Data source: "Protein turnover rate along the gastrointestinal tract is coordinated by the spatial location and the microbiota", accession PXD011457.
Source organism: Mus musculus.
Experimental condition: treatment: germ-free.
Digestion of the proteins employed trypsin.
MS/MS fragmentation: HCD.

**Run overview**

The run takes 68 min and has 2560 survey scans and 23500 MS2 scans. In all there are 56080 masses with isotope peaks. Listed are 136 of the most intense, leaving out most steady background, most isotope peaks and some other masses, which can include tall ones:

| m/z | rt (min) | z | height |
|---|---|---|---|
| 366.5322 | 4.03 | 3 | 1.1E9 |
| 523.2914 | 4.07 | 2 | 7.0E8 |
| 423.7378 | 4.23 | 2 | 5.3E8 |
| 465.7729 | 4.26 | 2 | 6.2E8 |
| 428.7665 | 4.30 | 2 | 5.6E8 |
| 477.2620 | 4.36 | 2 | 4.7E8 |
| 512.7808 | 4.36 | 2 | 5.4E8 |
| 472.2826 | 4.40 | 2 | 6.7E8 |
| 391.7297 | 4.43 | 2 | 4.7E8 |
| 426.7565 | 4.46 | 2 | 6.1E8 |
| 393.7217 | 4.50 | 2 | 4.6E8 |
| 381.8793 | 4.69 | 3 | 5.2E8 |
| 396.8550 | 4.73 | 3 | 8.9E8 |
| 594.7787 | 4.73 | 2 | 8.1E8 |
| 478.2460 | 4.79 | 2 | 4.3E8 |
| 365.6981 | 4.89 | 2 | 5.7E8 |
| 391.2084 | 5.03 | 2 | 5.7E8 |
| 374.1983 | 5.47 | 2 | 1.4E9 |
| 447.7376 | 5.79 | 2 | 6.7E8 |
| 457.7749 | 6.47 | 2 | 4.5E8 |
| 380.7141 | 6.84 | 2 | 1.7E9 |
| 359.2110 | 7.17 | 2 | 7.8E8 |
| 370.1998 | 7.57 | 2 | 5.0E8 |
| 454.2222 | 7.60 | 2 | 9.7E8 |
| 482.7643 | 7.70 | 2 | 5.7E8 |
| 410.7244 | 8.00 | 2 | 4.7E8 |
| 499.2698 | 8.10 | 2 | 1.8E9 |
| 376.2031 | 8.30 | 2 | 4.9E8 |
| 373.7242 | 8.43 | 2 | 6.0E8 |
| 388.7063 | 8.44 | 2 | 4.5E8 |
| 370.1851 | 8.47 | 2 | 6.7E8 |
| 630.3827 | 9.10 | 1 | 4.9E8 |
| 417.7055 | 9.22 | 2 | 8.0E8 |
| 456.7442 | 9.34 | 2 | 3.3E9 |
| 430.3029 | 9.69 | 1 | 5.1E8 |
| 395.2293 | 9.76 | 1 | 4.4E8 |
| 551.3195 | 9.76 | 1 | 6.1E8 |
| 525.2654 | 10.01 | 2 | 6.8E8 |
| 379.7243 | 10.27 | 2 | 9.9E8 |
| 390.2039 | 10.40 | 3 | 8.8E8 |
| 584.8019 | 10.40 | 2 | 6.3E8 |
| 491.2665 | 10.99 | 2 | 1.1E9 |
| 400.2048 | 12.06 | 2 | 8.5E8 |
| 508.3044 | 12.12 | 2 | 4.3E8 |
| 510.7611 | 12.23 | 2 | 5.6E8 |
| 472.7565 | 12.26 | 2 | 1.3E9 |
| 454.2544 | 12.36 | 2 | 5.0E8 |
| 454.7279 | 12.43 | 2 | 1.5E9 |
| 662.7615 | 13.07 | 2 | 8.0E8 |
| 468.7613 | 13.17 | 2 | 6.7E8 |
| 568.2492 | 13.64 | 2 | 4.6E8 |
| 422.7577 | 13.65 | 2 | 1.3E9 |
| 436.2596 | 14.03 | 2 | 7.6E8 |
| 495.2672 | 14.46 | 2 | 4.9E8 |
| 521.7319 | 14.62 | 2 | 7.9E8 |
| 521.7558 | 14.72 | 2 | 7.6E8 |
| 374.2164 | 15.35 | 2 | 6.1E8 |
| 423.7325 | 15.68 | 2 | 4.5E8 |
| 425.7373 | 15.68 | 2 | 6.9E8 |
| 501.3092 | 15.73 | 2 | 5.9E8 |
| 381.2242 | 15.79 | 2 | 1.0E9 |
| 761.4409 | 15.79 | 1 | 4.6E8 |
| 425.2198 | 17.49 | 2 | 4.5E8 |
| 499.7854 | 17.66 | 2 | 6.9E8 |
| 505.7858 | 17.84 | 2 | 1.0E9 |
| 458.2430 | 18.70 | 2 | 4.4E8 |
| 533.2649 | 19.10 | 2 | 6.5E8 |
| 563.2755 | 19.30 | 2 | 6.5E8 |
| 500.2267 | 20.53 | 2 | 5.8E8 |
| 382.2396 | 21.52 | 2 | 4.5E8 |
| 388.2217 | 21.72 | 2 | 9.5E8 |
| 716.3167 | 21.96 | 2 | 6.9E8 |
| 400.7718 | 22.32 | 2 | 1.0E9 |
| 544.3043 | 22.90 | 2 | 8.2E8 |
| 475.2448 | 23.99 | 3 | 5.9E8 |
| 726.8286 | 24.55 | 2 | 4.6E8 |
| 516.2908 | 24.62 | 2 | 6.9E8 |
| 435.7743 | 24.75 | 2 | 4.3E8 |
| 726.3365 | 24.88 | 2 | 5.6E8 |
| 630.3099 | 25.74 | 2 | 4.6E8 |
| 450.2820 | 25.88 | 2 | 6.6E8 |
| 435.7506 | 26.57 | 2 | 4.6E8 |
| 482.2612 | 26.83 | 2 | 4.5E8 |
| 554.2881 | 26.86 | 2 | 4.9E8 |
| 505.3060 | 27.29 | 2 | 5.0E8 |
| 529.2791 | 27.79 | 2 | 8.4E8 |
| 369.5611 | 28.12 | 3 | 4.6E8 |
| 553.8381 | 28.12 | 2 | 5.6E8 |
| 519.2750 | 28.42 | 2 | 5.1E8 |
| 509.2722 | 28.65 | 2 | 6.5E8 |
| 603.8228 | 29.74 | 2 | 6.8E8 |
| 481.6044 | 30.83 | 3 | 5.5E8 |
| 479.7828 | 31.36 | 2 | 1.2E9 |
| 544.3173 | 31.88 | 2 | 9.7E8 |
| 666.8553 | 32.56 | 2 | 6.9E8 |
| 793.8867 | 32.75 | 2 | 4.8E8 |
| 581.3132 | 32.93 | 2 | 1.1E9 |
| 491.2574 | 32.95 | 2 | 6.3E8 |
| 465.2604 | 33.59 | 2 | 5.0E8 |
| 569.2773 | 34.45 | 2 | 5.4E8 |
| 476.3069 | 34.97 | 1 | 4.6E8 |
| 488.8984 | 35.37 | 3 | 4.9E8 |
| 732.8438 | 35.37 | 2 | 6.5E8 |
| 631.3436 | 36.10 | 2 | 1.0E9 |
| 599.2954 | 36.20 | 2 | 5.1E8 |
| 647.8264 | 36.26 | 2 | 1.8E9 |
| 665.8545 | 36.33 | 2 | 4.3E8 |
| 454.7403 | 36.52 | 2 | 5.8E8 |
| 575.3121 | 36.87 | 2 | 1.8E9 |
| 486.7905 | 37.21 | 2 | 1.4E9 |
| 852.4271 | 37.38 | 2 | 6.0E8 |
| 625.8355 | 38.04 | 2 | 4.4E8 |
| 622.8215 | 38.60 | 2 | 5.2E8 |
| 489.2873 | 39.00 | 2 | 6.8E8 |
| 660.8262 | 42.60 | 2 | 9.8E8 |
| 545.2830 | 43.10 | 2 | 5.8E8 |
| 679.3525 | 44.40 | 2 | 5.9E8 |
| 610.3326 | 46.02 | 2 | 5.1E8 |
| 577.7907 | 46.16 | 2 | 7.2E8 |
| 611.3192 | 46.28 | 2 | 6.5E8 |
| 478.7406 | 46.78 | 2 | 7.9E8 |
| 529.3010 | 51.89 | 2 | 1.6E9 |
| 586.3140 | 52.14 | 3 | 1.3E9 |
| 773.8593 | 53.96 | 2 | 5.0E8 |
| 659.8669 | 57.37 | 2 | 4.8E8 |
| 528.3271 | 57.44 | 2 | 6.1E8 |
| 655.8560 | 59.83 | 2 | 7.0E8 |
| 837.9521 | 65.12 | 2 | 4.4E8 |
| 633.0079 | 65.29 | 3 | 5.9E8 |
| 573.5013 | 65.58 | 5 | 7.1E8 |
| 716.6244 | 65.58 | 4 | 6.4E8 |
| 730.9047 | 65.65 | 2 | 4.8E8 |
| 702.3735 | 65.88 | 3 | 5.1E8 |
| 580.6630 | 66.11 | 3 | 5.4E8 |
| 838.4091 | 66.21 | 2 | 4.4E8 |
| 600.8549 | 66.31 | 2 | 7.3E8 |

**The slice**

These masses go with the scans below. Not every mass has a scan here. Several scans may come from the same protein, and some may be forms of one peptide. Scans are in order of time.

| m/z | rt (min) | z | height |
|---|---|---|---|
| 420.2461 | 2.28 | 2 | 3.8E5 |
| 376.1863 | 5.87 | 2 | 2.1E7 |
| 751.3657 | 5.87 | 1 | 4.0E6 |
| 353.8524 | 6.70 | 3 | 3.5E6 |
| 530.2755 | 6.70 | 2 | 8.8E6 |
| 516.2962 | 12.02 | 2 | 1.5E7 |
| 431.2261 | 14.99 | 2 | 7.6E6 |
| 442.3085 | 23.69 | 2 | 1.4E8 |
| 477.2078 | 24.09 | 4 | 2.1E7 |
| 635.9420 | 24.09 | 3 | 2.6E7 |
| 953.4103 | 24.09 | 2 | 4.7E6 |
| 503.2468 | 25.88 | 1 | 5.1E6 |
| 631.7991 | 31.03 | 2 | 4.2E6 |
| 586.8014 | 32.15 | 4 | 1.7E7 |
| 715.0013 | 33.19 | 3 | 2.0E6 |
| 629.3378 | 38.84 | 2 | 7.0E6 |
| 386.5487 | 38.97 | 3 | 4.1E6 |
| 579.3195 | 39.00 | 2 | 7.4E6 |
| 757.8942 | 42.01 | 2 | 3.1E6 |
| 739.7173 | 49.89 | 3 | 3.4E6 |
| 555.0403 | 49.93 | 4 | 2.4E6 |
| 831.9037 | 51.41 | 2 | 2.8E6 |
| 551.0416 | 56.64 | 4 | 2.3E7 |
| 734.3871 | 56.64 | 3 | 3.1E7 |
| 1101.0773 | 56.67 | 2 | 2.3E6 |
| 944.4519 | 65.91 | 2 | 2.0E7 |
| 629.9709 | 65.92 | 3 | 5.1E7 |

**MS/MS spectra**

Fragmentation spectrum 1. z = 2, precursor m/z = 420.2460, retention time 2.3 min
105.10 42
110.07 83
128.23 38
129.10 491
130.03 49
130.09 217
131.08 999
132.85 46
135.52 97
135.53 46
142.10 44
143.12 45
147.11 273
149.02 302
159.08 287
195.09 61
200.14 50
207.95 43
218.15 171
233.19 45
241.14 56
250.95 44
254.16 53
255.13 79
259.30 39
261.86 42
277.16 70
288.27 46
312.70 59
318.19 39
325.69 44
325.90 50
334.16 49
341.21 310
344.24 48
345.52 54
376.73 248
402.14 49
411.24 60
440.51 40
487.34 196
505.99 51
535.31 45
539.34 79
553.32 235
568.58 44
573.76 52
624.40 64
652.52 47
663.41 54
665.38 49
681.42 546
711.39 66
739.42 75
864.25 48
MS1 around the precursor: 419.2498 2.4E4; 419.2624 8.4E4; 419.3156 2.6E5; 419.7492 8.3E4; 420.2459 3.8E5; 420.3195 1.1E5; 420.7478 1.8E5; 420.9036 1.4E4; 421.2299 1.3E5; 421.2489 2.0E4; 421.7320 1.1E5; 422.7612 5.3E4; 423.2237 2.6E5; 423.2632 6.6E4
Annotation: 147.11 = y1, 218.15 = y2, 487.34 = y4, 624.40 = y5, 312.70 = y5^2, 681.42 = y6, 341.21 = y6^2, 376.73 = y7^2, 159.08 = b2, 255.13 = b5^2, 129.10 = y1-18, 130.09 = y1-17, 200.14 = y2-18, 131.08 = a2, 411.24 = precursor-18^2, 195.09 = int(GH), 110.07 = immonium H
Candidate peptides:
- SAGHRLAK 99%
Source protein: Diacylglycerol kinase alpha (Dgka, O88673)

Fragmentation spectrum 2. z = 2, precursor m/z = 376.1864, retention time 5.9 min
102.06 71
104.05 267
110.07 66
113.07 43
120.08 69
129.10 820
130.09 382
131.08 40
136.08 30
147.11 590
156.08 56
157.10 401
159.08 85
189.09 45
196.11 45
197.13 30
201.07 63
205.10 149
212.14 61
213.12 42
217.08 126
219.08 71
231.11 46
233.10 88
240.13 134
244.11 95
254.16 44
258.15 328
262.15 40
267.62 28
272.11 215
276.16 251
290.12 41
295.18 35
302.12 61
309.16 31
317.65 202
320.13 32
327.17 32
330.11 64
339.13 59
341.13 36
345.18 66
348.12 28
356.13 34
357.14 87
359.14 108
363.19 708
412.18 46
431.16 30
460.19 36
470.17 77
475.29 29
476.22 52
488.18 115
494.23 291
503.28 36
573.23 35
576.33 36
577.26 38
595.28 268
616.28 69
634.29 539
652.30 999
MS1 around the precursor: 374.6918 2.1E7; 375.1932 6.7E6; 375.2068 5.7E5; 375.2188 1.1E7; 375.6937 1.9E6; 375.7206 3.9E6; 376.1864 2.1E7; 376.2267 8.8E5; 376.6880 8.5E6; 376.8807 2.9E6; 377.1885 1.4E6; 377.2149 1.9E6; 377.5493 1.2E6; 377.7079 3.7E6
Annotation: 147.11 = y1, 276.16 = y2, 363.19 = y3, 494.23 = y4, 595.28 = y5, 652.30 = y6, 157.10 = b2, 258.15 = b3, 476.22 = b5, 130.09 = y1-17, 345.18 = y3-18, 577.26 = y5-18, 634.29 = y6-18, 317.65 = y6-18^2, 240.13 = b3-18, 129.10 = a2, 131.08 = int(GT-28), 159.08 = int(GT), 189.09 = int(SE-28), 201.07 = int(MS-18), 205.10 = int(TM-28), 217.08 = int(SE), 219.08 = int(MS), 233.10 = int(TM), 272.11 = int(GTM-18), 290.12 = int(GTM), 302.12 = int(TMS-18), 320.13 = int(TMS), 330.11 = int(MSE-18), 348.12 = int(MSE), 102.06 = immonium E, 104.05 = immonium M
Candidate peptides:
- VGTMSEK 99%
Source protein: Four and a half LIM domains protein 1 (Fhl1, A2AEX8)

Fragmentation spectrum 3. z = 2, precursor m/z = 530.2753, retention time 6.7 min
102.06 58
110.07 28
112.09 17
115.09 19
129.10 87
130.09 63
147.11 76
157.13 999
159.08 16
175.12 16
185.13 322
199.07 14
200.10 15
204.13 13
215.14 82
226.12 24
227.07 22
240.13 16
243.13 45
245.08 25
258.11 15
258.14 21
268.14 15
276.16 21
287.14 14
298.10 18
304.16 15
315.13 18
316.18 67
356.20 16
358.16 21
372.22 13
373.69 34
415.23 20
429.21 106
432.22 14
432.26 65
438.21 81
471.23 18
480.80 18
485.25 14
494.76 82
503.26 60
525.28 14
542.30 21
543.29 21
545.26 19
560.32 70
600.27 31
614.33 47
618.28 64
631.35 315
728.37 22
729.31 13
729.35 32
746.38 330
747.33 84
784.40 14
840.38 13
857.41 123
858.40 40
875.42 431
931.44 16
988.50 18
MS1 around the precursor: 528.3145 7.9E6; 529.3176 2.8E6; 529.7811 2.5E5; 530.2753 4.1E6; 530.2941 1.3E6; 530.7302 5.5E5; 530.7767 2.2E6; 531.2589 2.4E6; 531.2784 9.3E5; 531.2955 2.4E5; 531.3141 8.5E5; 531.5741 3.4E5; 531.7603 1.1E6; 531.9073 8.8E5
Annotation: 147.11 = y1, 276.16 = y2, 432.26 = y3, 560.32 = y4, 631.35 = y5, 316.18 = y5^2, 746.38 = y6, 373.69 = y6^2, 875.42 = y7, 438.21 = y7^2, 988.50 = y8, 494.76 = y8^2, 185.13 = b2, 784.40 = b7, 129.10 = y1-18, 130.09 = y1-17, 258.14 = y2-18, 415.23 = y3-17, 542.30 = y4-18, 543.29 = y4-17, 614.33 = y5-17, 728.37 = y6-18, 729.35 = y6-17, 857.41 = y7-18, 858.40 = y7-17, 429.21 = y7-18^2, 157.13 = a2, 200.10 = int(AQ), 215.14 = int(LE-28), 227.07 = int(ED-18), 243.13 = int(LE), 245.08 = int(ED), 315.13 = int(DAQ), 356.20 = int(AQR), 358.16 = int(LED), 471.23 = int(DAQR), 485.25 = int(AQRE), 102.06 = immonium E, 112.09 = immonium R-17
Candidate peptides:
- ALEDAQREK 99%
Source protein: Early endosome antigen 1 (Eea1, Q8BL66)

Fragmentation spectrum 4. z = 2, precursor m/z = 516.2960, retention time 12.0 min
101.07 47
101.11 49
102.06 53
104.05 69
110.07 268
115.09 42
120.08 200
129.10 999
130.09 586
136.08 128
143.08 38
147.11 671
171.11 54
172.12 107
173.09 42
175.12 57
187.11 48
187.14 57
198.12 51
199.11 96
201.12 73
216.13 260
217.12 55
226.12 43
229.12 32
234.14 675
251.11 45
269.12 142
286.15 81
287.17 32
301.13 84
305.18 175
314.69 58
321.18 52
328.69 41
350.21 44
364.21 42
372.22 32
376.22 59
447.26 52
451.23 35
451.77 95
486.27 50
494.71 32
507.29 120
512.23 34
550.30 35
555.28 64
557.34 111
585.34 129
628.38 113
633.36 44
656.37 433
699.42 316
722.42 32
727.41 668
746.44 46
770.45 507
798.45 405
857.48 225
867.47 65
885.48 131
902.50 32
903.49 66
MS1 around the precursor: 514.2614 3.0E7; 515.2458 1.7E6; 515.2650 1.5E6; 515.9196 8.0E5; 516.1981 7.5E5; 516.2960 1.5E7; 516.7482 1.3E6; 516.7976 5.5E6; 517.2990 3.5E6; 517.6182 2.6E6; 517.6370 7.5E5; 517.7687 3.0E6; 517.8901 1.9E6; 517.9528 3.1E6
Annotation: 147.11 = y1, 234.14 = y2, 305.18 = y3, 376.22 = y4, 447.26 = y5, 633.36 = y7, 746.44 = y8, 451.77 = y9^2, 286.15 = b2, 486.27 = b4, 585.34 = b5, 656.37 = b6, 328.69 = b6^2, 727.41 = b7, 364.21 = b7^2, 798.45 = b8, 885.48 = b9, 129.10 = y1-18, 130.09 = y1-17, 216.13 = y2-18, 217.12 = y2-17, 287.17 = y3-18, 269.12 = b2-17, 867.47 = b9-18, 102.06 = a1, 557.34 = a5, 628.38 = a6, 699.42 = a7, 770.45 = a8, 857.48 = a9, 507.29 = precursor-18^2, 115.09 = int(AA-28), 143.08 = int(AA), 171.11 = int(VA), 187.11 = int(SV), 201.12 = int(IS), 101.11 = immonium K
Candidate peptides:
- ERISVAAASK 99%
Source protein: Proteasome subunit beta type-5 (Psmb5, O55234)

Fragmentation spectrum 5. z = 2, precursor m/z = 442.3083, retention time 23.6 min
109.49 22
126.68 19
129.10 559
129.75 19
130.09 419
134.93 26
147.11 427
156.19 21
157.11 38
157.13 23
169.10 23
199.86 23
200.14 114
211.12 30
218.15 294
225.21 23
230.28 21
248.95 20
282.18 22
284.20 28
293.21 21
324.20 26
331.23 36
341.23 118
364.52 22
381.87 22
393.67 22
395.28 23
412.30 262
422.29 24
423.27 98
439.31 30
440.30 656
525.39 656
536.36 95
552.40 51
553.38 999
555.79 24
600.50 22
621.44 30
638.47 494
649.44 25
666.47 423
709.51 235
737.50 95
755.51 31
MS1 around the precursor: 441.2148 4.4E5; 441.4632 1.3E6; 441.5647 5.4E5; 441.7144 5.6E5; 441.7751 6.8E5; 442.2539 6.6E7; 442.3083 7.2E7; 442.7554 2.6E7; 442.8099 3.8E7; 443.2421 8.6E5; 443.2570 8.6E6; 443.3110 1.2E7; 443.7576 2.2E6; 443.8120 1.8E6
Annotation: 147.11 = y1, 218.15 = y2, 331.23 = y3, 341.23 = b3, 440.30 = b4, 553.38 = b5, 666.47 = b6, 737.50 = b7, 129.10 = y1-18, 130.09 = y1-17, 200.14 = y2-18, 211.12 = b2-17, 324.20 = b3-17, 422.29 = b4-18, 423.27 = b4-17, 536.36 = b5-17, 649.44 = b6-17, 412.30 = a4, 525.39 = a5, 638.47 = a6, 709.51 = a7, 284.20 = int(ALV)
Candidate peptides:
- RALVILAK 99%
Source protein: Parkinson disease protein 7 homolog (Park7, Q99LX0)

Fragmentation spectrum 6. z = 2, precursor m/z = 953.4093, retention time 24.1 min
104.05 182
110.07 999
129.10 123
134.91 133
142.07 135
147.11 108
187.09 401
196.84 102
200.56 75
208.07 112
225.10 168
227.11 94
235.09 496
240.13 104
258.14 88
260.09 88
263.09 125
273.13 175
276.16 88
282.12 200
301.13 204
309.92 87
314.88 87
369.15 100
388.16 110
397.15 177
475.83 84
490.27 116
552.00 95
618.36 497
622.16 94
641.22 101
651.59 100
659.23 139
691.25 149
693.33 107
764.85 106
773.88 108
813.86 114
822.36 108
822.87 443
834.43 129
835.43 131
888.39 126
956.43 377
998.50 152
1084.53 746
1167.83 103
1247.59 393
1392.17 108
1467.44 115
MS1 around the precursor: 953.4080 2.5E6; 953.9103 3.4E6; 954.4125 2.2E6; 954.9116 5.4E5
Annotation: 147.11 = y1, 276.16 = y2, 618.36 = y5, 834.43 = y7, 1084.53 = y9, 1247.59 = y10, 764.85 = y13^2, 822.36 = y14^2, 263.09 = b2, 659.23 = b6, 129.10 = y1-18, 258.14 = y2-18, 813.86 = y14-17^2, 641.22 = b6-18, 235.09 = a2, 225.10 = int(SH), 260.09 = int(N(deam)GS), 273.13 = int(HY-28), 282.12 = int(GSH), 301.13 = int(HY), 388.16 = int(SHY), 397.15 = int(N(deam)GSH), 104.05 = immonium M, 110.07 = immonium H, 835.43 = y7 M+1
Candidate peptides:
- MMN(deam)GSHYSYSESRVEK 90%
Source protein: Parkinson disease protein 7 homolog (Park7, Q99LX0)

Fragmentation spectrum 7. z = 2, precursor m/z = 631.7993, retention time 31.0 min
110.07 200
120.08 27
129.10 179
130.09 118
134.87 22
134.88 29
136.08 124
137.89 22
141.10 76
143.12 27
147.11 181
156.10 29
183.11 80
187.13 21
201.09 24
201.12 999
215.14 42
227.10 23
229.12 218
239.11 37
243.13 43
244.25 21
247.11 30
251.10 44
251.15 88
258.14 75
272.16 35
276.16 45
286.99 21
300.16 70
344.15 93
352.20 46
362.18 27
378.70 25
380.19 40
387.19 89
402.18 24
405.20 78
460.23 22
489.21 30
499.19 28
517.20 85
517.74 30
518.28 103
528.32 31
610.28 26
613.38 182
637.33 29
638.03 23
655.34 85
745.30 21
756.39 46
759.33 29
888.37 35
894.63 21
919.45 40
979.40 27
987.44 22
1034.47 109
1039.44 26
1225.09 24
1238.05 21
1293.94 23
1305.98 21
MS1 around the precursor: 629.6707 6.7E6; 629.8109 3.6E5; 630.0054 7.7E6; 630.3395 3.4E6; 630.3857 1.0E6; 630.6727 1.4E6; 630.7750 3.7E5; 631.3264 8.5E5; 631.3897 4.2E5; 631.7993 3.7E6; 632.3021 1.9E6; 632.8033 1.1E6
Annotation: 147.11 = y1, 276.16 = y2, 405.20 = y3, 518.28 = y4, 655.34 = y5, 756.39 = y6, 378.70 = y6^2, 919.45 = y7, 460.23 = y7^2, 1034.47 = y8, 517.74 = y8^2, 229.12 = b2, 344.15 = b3, 987.44 = b8, 129.10 = y1-18, 130.09 = y1-17, 258.14 = y2-18, 387.19 = y3-18, 637.33 = y5-18, 201.12 = a2, 215.14 = int(LE-28), 239.11 = int(TH), 243.13 = int(LE), 251.15 = int(HL), 352.20 = int(THL), 362.18 = int(HLE-18), 380.19 = int(HLE), 402.18 = int(YTH), 517.20 = int(DYTH), 110.07 = immonium H, 136.08 = immonium Y
Candidate peptides:
- DLDYTHLEEK 99%
Source protein: Early endosome antigen 1 (Eea1, Q8BL66)

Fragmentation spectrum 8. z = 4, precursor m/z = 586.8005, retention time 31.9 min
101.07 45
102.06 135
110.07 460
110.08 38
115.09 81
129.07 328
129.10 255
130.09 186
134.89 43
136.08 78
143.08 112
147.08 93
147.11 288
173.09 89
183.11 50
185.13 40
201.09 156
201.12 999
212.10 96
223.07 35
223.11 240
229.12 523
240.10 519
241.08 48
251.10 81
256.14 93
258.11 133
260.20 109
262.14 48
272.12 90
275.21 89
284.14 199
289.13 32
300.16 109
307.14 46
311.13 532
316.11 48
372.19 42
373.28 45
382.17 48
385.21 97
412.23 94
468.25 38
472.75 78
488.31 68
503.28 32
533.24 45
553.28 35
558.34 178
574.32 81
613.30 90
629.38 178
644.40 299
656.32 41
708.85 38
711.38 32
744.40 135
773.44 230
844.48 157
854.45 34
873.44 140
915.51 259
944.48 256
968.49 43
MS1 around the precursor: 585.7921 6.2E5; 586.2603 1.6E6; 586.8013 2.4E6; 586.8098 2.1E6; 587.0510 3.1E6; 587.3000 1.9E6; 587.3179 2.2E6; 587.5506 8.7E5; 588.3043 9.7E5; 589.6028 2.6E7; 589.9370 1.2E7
Annotation: 147.11 = y1, 262.14 = y2, 503.28 = y4, 574.32 = y5, 711.38 = y6, 143.08 = b2, 613.30 = b6, 854.45 = b8, 968.49 = b9, 553.28 = b10^2, 129.10 = y1-18, 130.09 = y1-17, 372.19 = y3-18, 708.85 = b13-18^2, 115.09 = a2, 101.07 = immonium Q, 110.07 = immonium H
Candidate peptides:
- AAQRADLQNHLDTAQHALQDK 99%
Source protein: Early endosome antigen 1 (Eea1, Q8BL66)

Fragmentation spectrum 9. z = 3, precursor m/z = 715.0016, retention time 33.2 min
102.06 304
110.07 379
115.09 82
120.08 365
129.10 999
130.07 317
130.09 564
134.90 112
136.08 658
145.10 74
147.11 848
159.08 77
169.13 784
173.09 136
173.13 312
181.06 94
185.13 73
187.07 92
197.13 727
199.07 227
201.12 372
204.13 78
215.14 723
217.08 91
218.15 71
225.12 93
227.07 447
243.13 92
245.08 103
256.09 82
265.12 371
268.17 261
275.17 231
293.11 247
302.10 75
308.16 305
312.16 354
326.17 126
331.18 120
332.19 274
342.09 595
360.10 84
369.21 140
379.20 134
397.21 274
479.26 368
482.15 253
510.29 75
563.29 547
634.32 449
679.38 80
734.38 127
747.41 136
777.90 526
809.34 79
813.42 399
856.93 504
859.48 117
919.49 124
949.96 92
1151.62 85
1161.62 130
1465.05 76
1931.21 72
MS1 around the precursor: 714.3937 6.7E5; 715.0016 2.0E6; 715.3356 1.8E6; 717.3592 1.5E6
Annotation: 147.11 = y1, 218.15 = y2, 275.17 = y3, 332.19 = y4, 479.26 = y5, 679.38 = y7, 1151.62 = y12, 734.38 = y15^2, 777.90 = y16^2, 813.42 = y17^2, 856.93 = y18^2, 949.96 = y20^2, 245.08 = b2, 360.10 = b3, 129.10 = y1-18, 130.09 = y1-17, 201.12 = y2-17, 227.07 = b2-18, 342.09 = b3-18, 102.06 = a1, 217.08 = a2, 302.10 = int(DDA), 120.08 = immonium F
Candidate peptides:
- EDDASASTSQSSRAASIFGGAK 99%
Source protein: Eukaryotic translation initiation factor 4B (Eif4b, Q8BGD9)

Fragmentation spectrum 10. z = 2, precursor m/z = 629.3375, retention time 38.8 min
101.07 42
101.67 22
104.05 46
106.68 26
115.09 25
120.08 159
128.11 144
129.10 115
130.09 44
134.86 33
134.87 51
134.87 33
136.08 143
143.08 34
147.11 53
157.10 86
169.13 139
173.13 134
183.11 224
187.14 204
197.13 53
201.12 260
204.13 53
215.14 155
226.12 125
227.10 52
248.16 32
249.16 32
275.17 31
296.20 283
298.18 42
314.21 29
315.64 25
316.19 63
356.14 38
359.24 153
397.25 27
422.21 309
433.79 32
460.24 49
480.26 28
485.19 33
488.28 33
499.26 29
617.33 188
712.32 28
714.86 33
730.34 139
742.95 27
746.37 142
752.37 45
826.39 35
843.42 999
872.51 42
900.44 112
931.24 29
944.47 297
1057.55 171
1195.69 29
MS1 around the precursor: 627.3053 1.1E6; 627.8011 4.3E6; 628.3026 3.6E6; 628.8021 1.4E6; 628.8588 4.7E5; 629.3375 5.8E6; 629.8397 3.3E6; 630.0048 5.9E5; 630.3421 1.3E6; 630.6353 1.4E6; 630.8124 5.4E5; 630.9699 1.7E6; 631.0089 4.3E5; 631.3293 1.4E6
Annotation: 359.24 = y3, 488.28 = y4, 617.33 = y5, 746.37 = y6, 843.42 = y7, 422.21 = y7^2, 944.47 = y8, 1057.55 = y9, 201.12 = b2, 314.21 = b3, 826.39 = y7-17, 183.11 = b2-18, 296.20 = b3-18, 397.25 = b4-18, 173.13 = a2, 187.14 = int(TL-28), 197.13 = int(TL-18), 215.14 = int(TL), 227.10 = int(PE), 298.18 = int(TLT-18), 316.19 = int(TLT), 356.14 = int(PEE), 485.19 = int(PEEE)
Candidate peptides:
- VTLTPEEEARL 99%
Source protein: L-lactate dehydrogenase A chain (Ldha, P06151)

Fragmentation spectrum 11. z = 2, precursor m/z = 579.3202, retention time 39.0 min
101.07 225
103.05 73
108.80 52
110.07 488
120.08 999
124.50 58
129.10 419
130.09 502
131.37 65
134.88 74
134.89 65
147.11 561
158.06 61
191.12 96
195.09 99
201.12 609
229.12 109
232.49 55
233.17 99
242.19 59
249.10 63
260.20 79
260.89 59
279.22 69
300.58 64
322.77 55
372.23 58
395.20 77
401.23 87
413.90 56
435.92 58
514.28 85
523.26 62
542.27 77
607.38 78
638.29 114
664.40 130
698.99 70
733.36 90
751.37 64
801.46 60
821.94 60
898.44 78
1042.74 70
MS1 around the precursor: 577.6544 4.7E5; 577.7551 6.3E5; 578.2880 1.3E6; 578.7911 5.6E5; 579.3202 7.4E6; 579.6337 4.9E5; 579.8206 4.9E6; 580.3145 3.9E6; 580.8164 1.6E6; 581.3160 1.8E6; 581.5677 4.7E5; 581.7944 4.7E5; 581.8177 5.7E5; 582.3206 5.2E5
Annotation: 147.11 = y1, 260.20 = y2, 607.38 = y5, 664.40 = y6, 801.46 = y7, 401.23 = y7^2, 229.12 = b2, 638.29 = b6, 751.37 = b7, 898.44 = b8, 129.10 = y1-18, 130.09 = y1-17, 242.19 = y2-18, 733.36 = b7-18, 201.12 = a2, 195.09 = int(HG), 395.20 = int(HGSL), 101.07 = immonium Q, 110.07 = immonium H, 120.08 = immonium F
Candidate peptides:
- DLQHGSLFLK 99%
Source protein: L-lactate dehydrogenase A chain (Ldha, P06151)

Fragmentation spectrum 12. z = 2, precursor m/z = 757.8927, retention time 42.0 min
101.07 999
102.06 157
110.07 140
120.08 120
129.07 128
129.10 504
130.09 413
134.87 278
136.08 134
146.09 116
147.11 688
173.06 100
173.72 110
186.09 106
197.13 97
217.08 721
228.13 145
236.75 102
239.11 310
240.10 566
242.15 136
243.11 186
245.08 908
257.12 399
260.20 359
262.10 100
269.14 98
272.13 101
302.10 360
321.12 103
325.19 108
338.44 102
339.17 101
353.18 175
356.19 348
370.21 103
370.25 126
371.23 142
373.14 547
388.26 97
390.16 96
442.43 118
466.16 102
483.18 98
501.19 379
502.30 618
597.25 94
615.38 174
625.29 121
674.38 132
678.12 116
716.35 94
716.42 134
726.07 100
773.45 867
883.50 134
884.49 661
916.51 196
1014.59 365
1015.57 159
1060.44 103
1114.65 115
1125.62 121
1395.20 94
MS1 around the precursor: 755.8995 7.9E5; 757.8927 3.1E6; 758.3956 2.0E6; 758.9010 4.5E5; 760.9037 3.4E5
Annotation: 147.11 = y1, 260.20 = y2, 388.26 = y3, 502.30 = y4, 615.38 = y5, 716.42 = y6, 773.45 = y7, 1014.59 = y9, 245.08 = b2, 373.14 = b3, 501.19 = b4, 129.10 = y1-18, 130.09 = y1-17, 370.25 = y3-18, 371.23 = y3-17, 883.50 = y8-18, 884.49 = y8-17, 1125.62 = y10-17, 483.18 = b4-18, 597.25 = b5-17, 217.08 = a2, 186.09 = int(QG), 228.13 = int(IN), 242.15 = int(QL), 243.11 = int(NQ), 257.12 = int(QQ), 356.19 = int(INQ), 370.21 = int(QQL), 101.07 = immonium Q, 102.06 = immonium E
Candidate peptides:
- DEQQLQGTINQLK 99%
Source protein: Early endosome antigen 1 (Eea1, Q8BL66)

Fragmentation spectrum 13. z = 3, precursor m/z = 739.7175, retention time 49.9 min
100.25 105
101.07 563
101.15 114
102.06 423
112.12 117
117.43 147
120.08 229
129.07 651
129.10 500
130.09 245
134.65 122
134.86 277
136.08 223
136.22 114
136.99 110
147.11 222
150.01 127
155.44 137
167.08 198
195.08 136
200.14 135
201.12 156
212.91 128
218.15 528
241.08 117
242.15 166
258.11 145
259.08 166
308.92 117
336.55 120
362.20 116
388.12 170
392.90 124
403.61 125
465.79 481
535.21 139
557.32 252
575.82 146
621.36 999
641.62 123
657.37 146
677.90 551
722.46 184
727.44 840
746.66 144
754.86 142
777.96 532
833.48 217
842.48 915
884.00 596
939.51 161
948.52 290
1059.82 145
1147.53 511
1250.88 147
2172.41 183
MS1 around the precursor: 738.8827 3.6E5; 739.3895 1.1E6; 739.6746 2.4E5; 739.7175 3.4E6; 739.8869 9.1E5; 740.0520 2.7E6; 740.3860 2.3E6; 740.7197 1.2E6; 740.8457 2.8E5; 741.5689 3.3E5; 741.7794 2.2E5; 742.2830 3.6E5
Annotation: 147.11 = y1, 465.79 = y8^2, 621.36 = y11^2, 677.90 = y12^2, 727.44 = y13^2, 777.96 = y14^2, 842.48 = y15^2, 129.07 = b2, 258.11 = b3, 129.10 = y1-18, 130.09 = y1-17, 833.48 = y15-18^2, 101.07 = a2, 201.12 = int(TV), 242.15 = int(AGI), 102.06 = immonium E
Candidate peptides:
- GAEEM(ox)ETVIPVDVMRRAGIK 90%
Source protein: Parkinson disease protein 7 homolog (Park7, Q99LX0)

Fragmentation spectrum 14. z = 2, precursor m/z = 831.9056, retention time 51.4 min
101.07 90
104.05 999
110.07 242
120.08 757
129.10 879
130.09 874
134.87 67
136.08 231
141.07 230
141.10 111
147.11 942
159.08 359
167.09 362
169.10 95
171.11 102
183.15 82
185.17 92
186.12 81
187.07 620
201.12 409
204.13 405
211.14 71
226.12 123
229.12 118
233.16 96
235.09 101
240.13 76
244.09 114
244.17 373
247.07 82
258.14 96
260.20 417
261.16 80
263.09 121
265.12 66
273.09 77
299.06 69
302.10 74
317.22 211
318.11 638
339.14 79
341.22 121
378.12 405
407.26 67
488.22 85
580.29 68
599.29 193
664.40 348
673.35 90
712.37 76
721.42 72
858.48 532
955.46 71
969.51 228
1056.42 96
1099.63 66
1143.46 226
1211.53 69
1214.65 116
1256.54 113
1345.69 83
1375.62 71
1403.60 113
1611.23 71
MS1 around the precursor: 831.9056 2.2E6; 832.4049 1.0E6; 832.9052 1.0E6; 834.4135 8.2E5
Against scan 11, the neutral mass is about 505.17 Da heavier. Shared peaks include that scan's y1, y2 and y6. Moved by the same mass: scan 11's b6 to 1143.46 (b10 here), b7 to 1256.54 (b11 here), b8 to 1403.60 (b12 here).
Annotation: 147.11 = y1, 260.20 = y2, 407.26 = y3, 664.40 = y6, 858.48 = y7, 1099.63 = y9, 1214.65 = y10, 1345.69 = y11, 673.35 = y11^2, 187.07 = b2, 318.11 = b3, 1056.42 = b9, 1143.46 = b10, 1256.54 = b11, 1403.60 = b12, 129.10 = y1-18, 130.09 = y1-17, 969.51 = y8-17, 159.08 = a2, 1375.62 = a12, 201.12 = int(SL), 229.12 = int(DL), 233.16 = int(LF-28), 235.09 = int(MM-28), 240.13 = int(GSL-18), 247.07 = int(MD), 258.14 = int(GSL), 261.16 = int(LF), 263.09 = int(MM), 339.14 = int(H(cam)GS), 378.12 = int(MMD), 101.07 = immonium Q, 104.05 = immonium M, 110.07 = immonium H, 120.08 = immonium F
Candidate peptides:
- GEMMDLQH(cam)GSLFLK 75%
Source protein: L-lactate dehydrogenase A chain (Ldha, P06151), if the peptide is right

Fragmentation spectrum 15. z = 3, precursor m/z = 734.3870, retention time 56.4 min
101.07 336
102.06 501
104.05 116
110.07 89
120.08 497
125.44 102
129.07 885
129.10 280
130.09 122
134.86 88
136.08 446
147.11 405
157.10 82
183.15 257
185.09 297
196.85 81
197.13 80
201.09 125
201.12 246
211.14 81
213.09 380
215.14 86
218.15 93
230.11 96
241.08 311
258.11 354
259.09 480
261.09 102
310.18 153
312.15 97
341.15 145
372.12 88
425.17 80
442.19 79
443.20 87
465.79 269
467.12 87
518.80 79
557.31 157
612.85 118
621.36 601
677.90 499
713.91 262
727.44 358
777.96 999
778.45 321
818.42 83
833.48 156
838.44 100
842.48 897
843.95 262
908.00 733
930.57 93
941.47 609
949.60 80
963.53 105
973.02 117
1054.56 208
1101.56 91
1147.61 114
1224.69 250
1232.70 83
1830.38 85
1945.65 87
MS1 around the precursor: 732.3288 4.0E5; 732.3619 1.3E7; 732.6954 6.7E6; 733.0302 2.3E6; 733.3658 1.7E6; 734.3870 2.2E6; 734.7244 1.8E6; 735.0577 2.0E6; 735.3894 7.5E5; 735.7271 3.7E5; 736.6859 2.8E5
Compared with scan 13, the neutral mass is about 15.99 Da lighter. Shared peaks include scan 13's b3, y1, y8^2, y11^2, y12^2, y13^2, y14^2 and y15^2.
Annotation: 147.11 = y1, 930.57 = y8, 465.79 = y8^2, 621.36 = y11^2, 677.90 = y12^2, 727.44 = y13^2, 777.96 = y14^2, 842.48 = y15^2, 908.00 = y16^2, 129.07 = b2, 258.11 = b3, 129.10 = y1-18, 130.09 = y1-17, 1224.69 = y11-17, 612.85 = y11-17^2, 833.48 = y15-18^2, 963.53 = y17-18^2, 101.07 = a2, 230.11 = a3, 183.15 = int(IP-28), 197.13 = int(PV), 201.09 = int(AE), 201.12 = int(TV), 211.14 = int(IP), 241.08 = int(EE-18), 259.09 = int(EE), 261.09 = int(EM), 312.15 = int(PVD), 102.06 = immonium E, 104.05 = immonium M
Candidate peptides:
- GAEEMETVIPVDVMRRAGIK 99%
Source protein: Parkinson disease protein 7 homolog (Park7, Q99LX0)

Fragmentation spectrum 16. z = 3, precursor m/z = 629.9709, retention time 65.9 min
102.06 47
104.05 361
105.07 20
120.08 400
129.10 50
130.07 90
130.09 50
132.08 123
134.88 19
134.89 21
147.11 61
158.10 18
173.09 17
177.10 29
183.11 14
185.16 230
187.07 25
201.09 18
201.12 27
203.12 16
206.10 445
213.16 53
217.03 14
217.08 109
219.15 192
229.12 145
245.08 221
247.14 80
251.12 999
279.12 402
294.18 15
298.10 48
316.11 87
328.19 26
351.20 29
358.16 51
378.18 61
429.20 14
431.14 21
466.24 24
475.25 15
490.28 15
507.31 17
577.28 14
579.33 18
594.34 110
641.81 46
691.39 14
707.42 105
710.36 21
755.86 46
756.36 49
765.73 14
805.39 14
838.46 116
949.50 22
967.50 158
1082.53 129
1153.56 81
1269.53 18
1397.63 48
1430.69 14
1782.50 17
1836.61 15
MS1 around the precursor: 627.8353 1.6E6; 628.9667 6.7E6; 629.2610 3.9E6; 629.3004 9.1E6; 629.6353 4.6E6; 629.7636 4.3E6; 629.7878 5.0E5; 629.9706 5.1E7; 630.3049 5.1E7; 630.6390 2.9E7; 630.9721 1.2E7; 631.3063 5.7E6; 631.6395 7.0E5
Annotation: 147.11 = y1, 294.18 = y2, 351.20 = y3, 507.31 = y4, 594.34 = y5, 707.42 = y6, 838.46 = y7, 967.50 = y8, 1082.53 = y9, 1153.56 = y10, 577.28 = y10^2, 641.81 = y11^2, 1397.63 = y12, 755.86 = y13^2, 805.39 = y14^2, 279.12 = b2, 378.18 = b3, 129.10 = y1-18, 130.09 = y1-17, 490.28 = y4-17, 949.50 = y8-18, 475.25 = y8-18^2, 251.12 = a2, 173.09 = int(EA-28), 183.11 = int(LS-18), 185.16 = int(VL-28), 187.07 = int(AD), 201.09 = int(EA), 201.12 = int(LS), 213.16 = int(VL), 217.08 = int(DE-28), 219.15 = int(FV-28), 229.12 = int(LD), 245.08 = int(DE), 247.14 = int(FV), 298.10 = int(DEA-18), 316.11 = int(DEA), 328.19 = int(VLD), 358.16 = int(LDE), 429.20 = int(LDEA), 431.14 = int(DEAD), 102.06 = immonium E, 104.05 = immonium M, 120.08 = immonium F, 756.36 = y13^2 M+1
Candidate peptides:
- MFVLDEADEMLSRGFK 99%
Source protein: Eukaryotic initiation factor 4A-I (Eif4a1, P60843) (or a close relative)

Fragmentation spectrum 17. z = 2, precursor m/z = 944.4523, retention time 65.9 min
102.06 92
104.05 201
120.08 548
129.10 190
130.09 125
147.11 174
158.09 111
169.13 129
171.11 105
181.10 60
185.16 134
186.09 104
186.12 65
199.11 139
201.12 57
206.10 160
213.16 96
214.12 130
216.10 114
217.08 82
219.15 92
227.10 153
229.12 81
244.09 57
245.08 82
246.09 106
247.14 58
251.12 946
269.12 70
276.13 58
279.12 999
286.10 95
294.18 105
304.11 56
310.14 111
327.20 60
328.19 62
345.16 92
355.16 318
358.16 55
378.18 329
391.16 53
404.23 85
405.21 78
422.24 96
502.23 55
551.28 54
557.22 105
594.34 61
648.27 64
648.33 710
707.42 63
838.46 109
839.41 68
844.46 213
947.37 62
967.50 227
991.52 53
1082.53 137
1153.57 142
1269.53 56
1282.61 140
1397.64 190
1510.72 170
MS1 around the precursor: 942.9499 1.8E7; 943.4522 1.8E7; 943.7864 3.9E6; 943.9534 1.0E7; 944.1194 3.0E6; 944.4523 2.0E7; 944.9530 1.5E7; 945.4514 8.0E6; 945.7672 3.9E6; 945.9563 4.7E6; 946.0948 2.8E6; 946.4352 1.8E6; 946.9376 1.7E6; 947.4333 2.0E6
The same neutral mass as scan 16, at another charge and at about the same time. Recurring here: scan 16's y2, y5, y6, y7, y8, y9, y10 and y12.
Annotation: 147.11 = y1, 294.18 = y2, 594.34 = y5, 707.42 = y6, 838.46 = y7, 967.50 = y8, 1082.53 = y9, 1153.57 = y10, 1282.61 = y11, 1397.64 = y12, 1510.72 = y13, 279.12 = b2, 378.18 = b3, 129.10 = y1-18, 130.09 = y1-17, 251.12 = a2, 185.16 = int(VL-28), 201.12 = int(LS), 213.16 = int(VL), 217.08 = int(DE-28), 219.15 = int(FV-28), 229.12 = int(LD), 245.08 = int(DE), 247.14 = int(FV), 328.19 = int(VLD), 358.16 = int(LDE), 102.06 = immonium E, 104.05 = immonium M, 120.08 = immonium F
Candidate peptides:
- MFVLDEADEMLSRGFK 99%
Source protein: Eukaryotic initiation factor 4A-I (Eif4a1, P60843) (or a close relative)

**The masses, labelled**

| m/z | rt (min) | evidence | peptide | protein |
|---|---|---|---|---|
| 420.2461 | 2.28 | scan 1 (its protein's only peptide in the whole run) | SAGHRLAK | Dgka (rests on one peptide) |
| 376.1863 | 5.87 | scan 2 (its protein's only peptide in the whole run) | VGTMSEK | Fhl1 (rests on one peptide) |
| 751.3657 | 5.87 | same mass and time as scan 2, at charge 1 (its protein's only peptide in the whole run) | VGTMSEK | Fhl1 (rests on one peptide) |
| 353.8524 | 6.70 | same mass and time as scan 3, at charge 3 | ALEDAQREK | Eea1 |
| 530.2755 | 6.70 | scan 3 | ALEDAQREK | Eea1 |
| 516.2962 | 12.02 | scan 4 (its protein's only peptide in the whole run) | ERISVAAASK | Psmb5 (rests on one peptide) |
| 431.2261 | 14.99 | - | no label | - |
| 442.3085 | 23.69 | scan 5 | RALVILAK | Park7 |
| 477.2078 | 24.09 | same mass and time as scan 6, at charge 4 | MMN(deam)GSHYSYSESRVEK | Park7 |
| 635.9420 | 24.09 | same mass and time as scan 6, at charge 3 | MMN(deam)GSHYSYSESRVEK | Park7 |
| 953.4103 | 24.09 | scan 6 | MMN(deam)GSHYSYSESRVEK | Park7 |
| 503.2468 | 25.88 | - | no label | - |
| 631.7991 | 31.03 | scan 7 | DLDYTHLEEK | Eea1 |
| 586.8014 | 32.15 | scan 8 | AAQRADLQNHLDTAQHALQDK | Eea1 |
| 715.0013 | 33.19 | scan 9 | EDDASASTSQSSRAASIFGGAK | Eif4b |
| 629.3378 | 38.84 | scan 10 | VTLTPEEEARL | Ldha |
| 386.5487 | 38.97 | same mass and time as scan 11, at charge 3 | DLQHGSLFLK | Ldha |
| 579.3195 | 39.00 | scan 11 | DLQHGSLFLK | Ldha |
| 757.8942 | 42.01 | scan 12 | DEQQLQGTINQLK | Eea1 |
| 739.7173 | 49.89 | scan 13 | GAEEM(ox)ETVIPVDVMRRAGIK | Park7 |
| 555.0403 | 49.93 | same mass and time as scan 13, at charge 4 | GAEEM(ox)ETVIPVDVMRRAGIK | Park7 |
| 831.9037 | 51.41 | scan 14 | GEMMDLQH(cam)GSLFLK (uncertain) | Ldha, if the peptide is right |
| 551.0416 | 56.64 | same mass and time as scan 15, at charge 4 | GAEEMETVIPVDVMRRAGIK | Park7 |
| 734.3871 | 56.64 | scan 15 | GAEEMETVIPVDVMRRAGIK | Park7 |
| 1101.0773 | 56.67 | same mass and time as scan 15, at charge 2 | GAEEMETVIPVDVMRRAGIK | Park7 |
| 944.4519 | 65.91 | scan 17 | MFVLDEADEMLSRGFK | Eif4a1 (or a close relative) |
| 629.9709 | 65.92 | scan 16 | MFVLDEADEMLSRGFK | Eif4a1 (or a close relative) |

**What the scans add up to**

- Scans 3, 7, 8 and 12: 4 peptides of Early endosome antigen 1 (Eea1, Q8BL66). These scans cover residues 315-324, 659-679, 953-965 and 1104-1112 of its 1411 residues.
- Scans 5, 6, 13 and 15: 3 peptides of Parkinson disease protein 7 homolog (Park7, Q99LX0). These scans cover residues 5-32 and 133-148 of its 189 residues.
- Scans 10 and 11: 2 peptides of L-lactate dehydrogenase A chain (Ldha, P06151). These scans cover residues 64-73 and 306-316 of its 332 residues. Scan 14 may belong here too.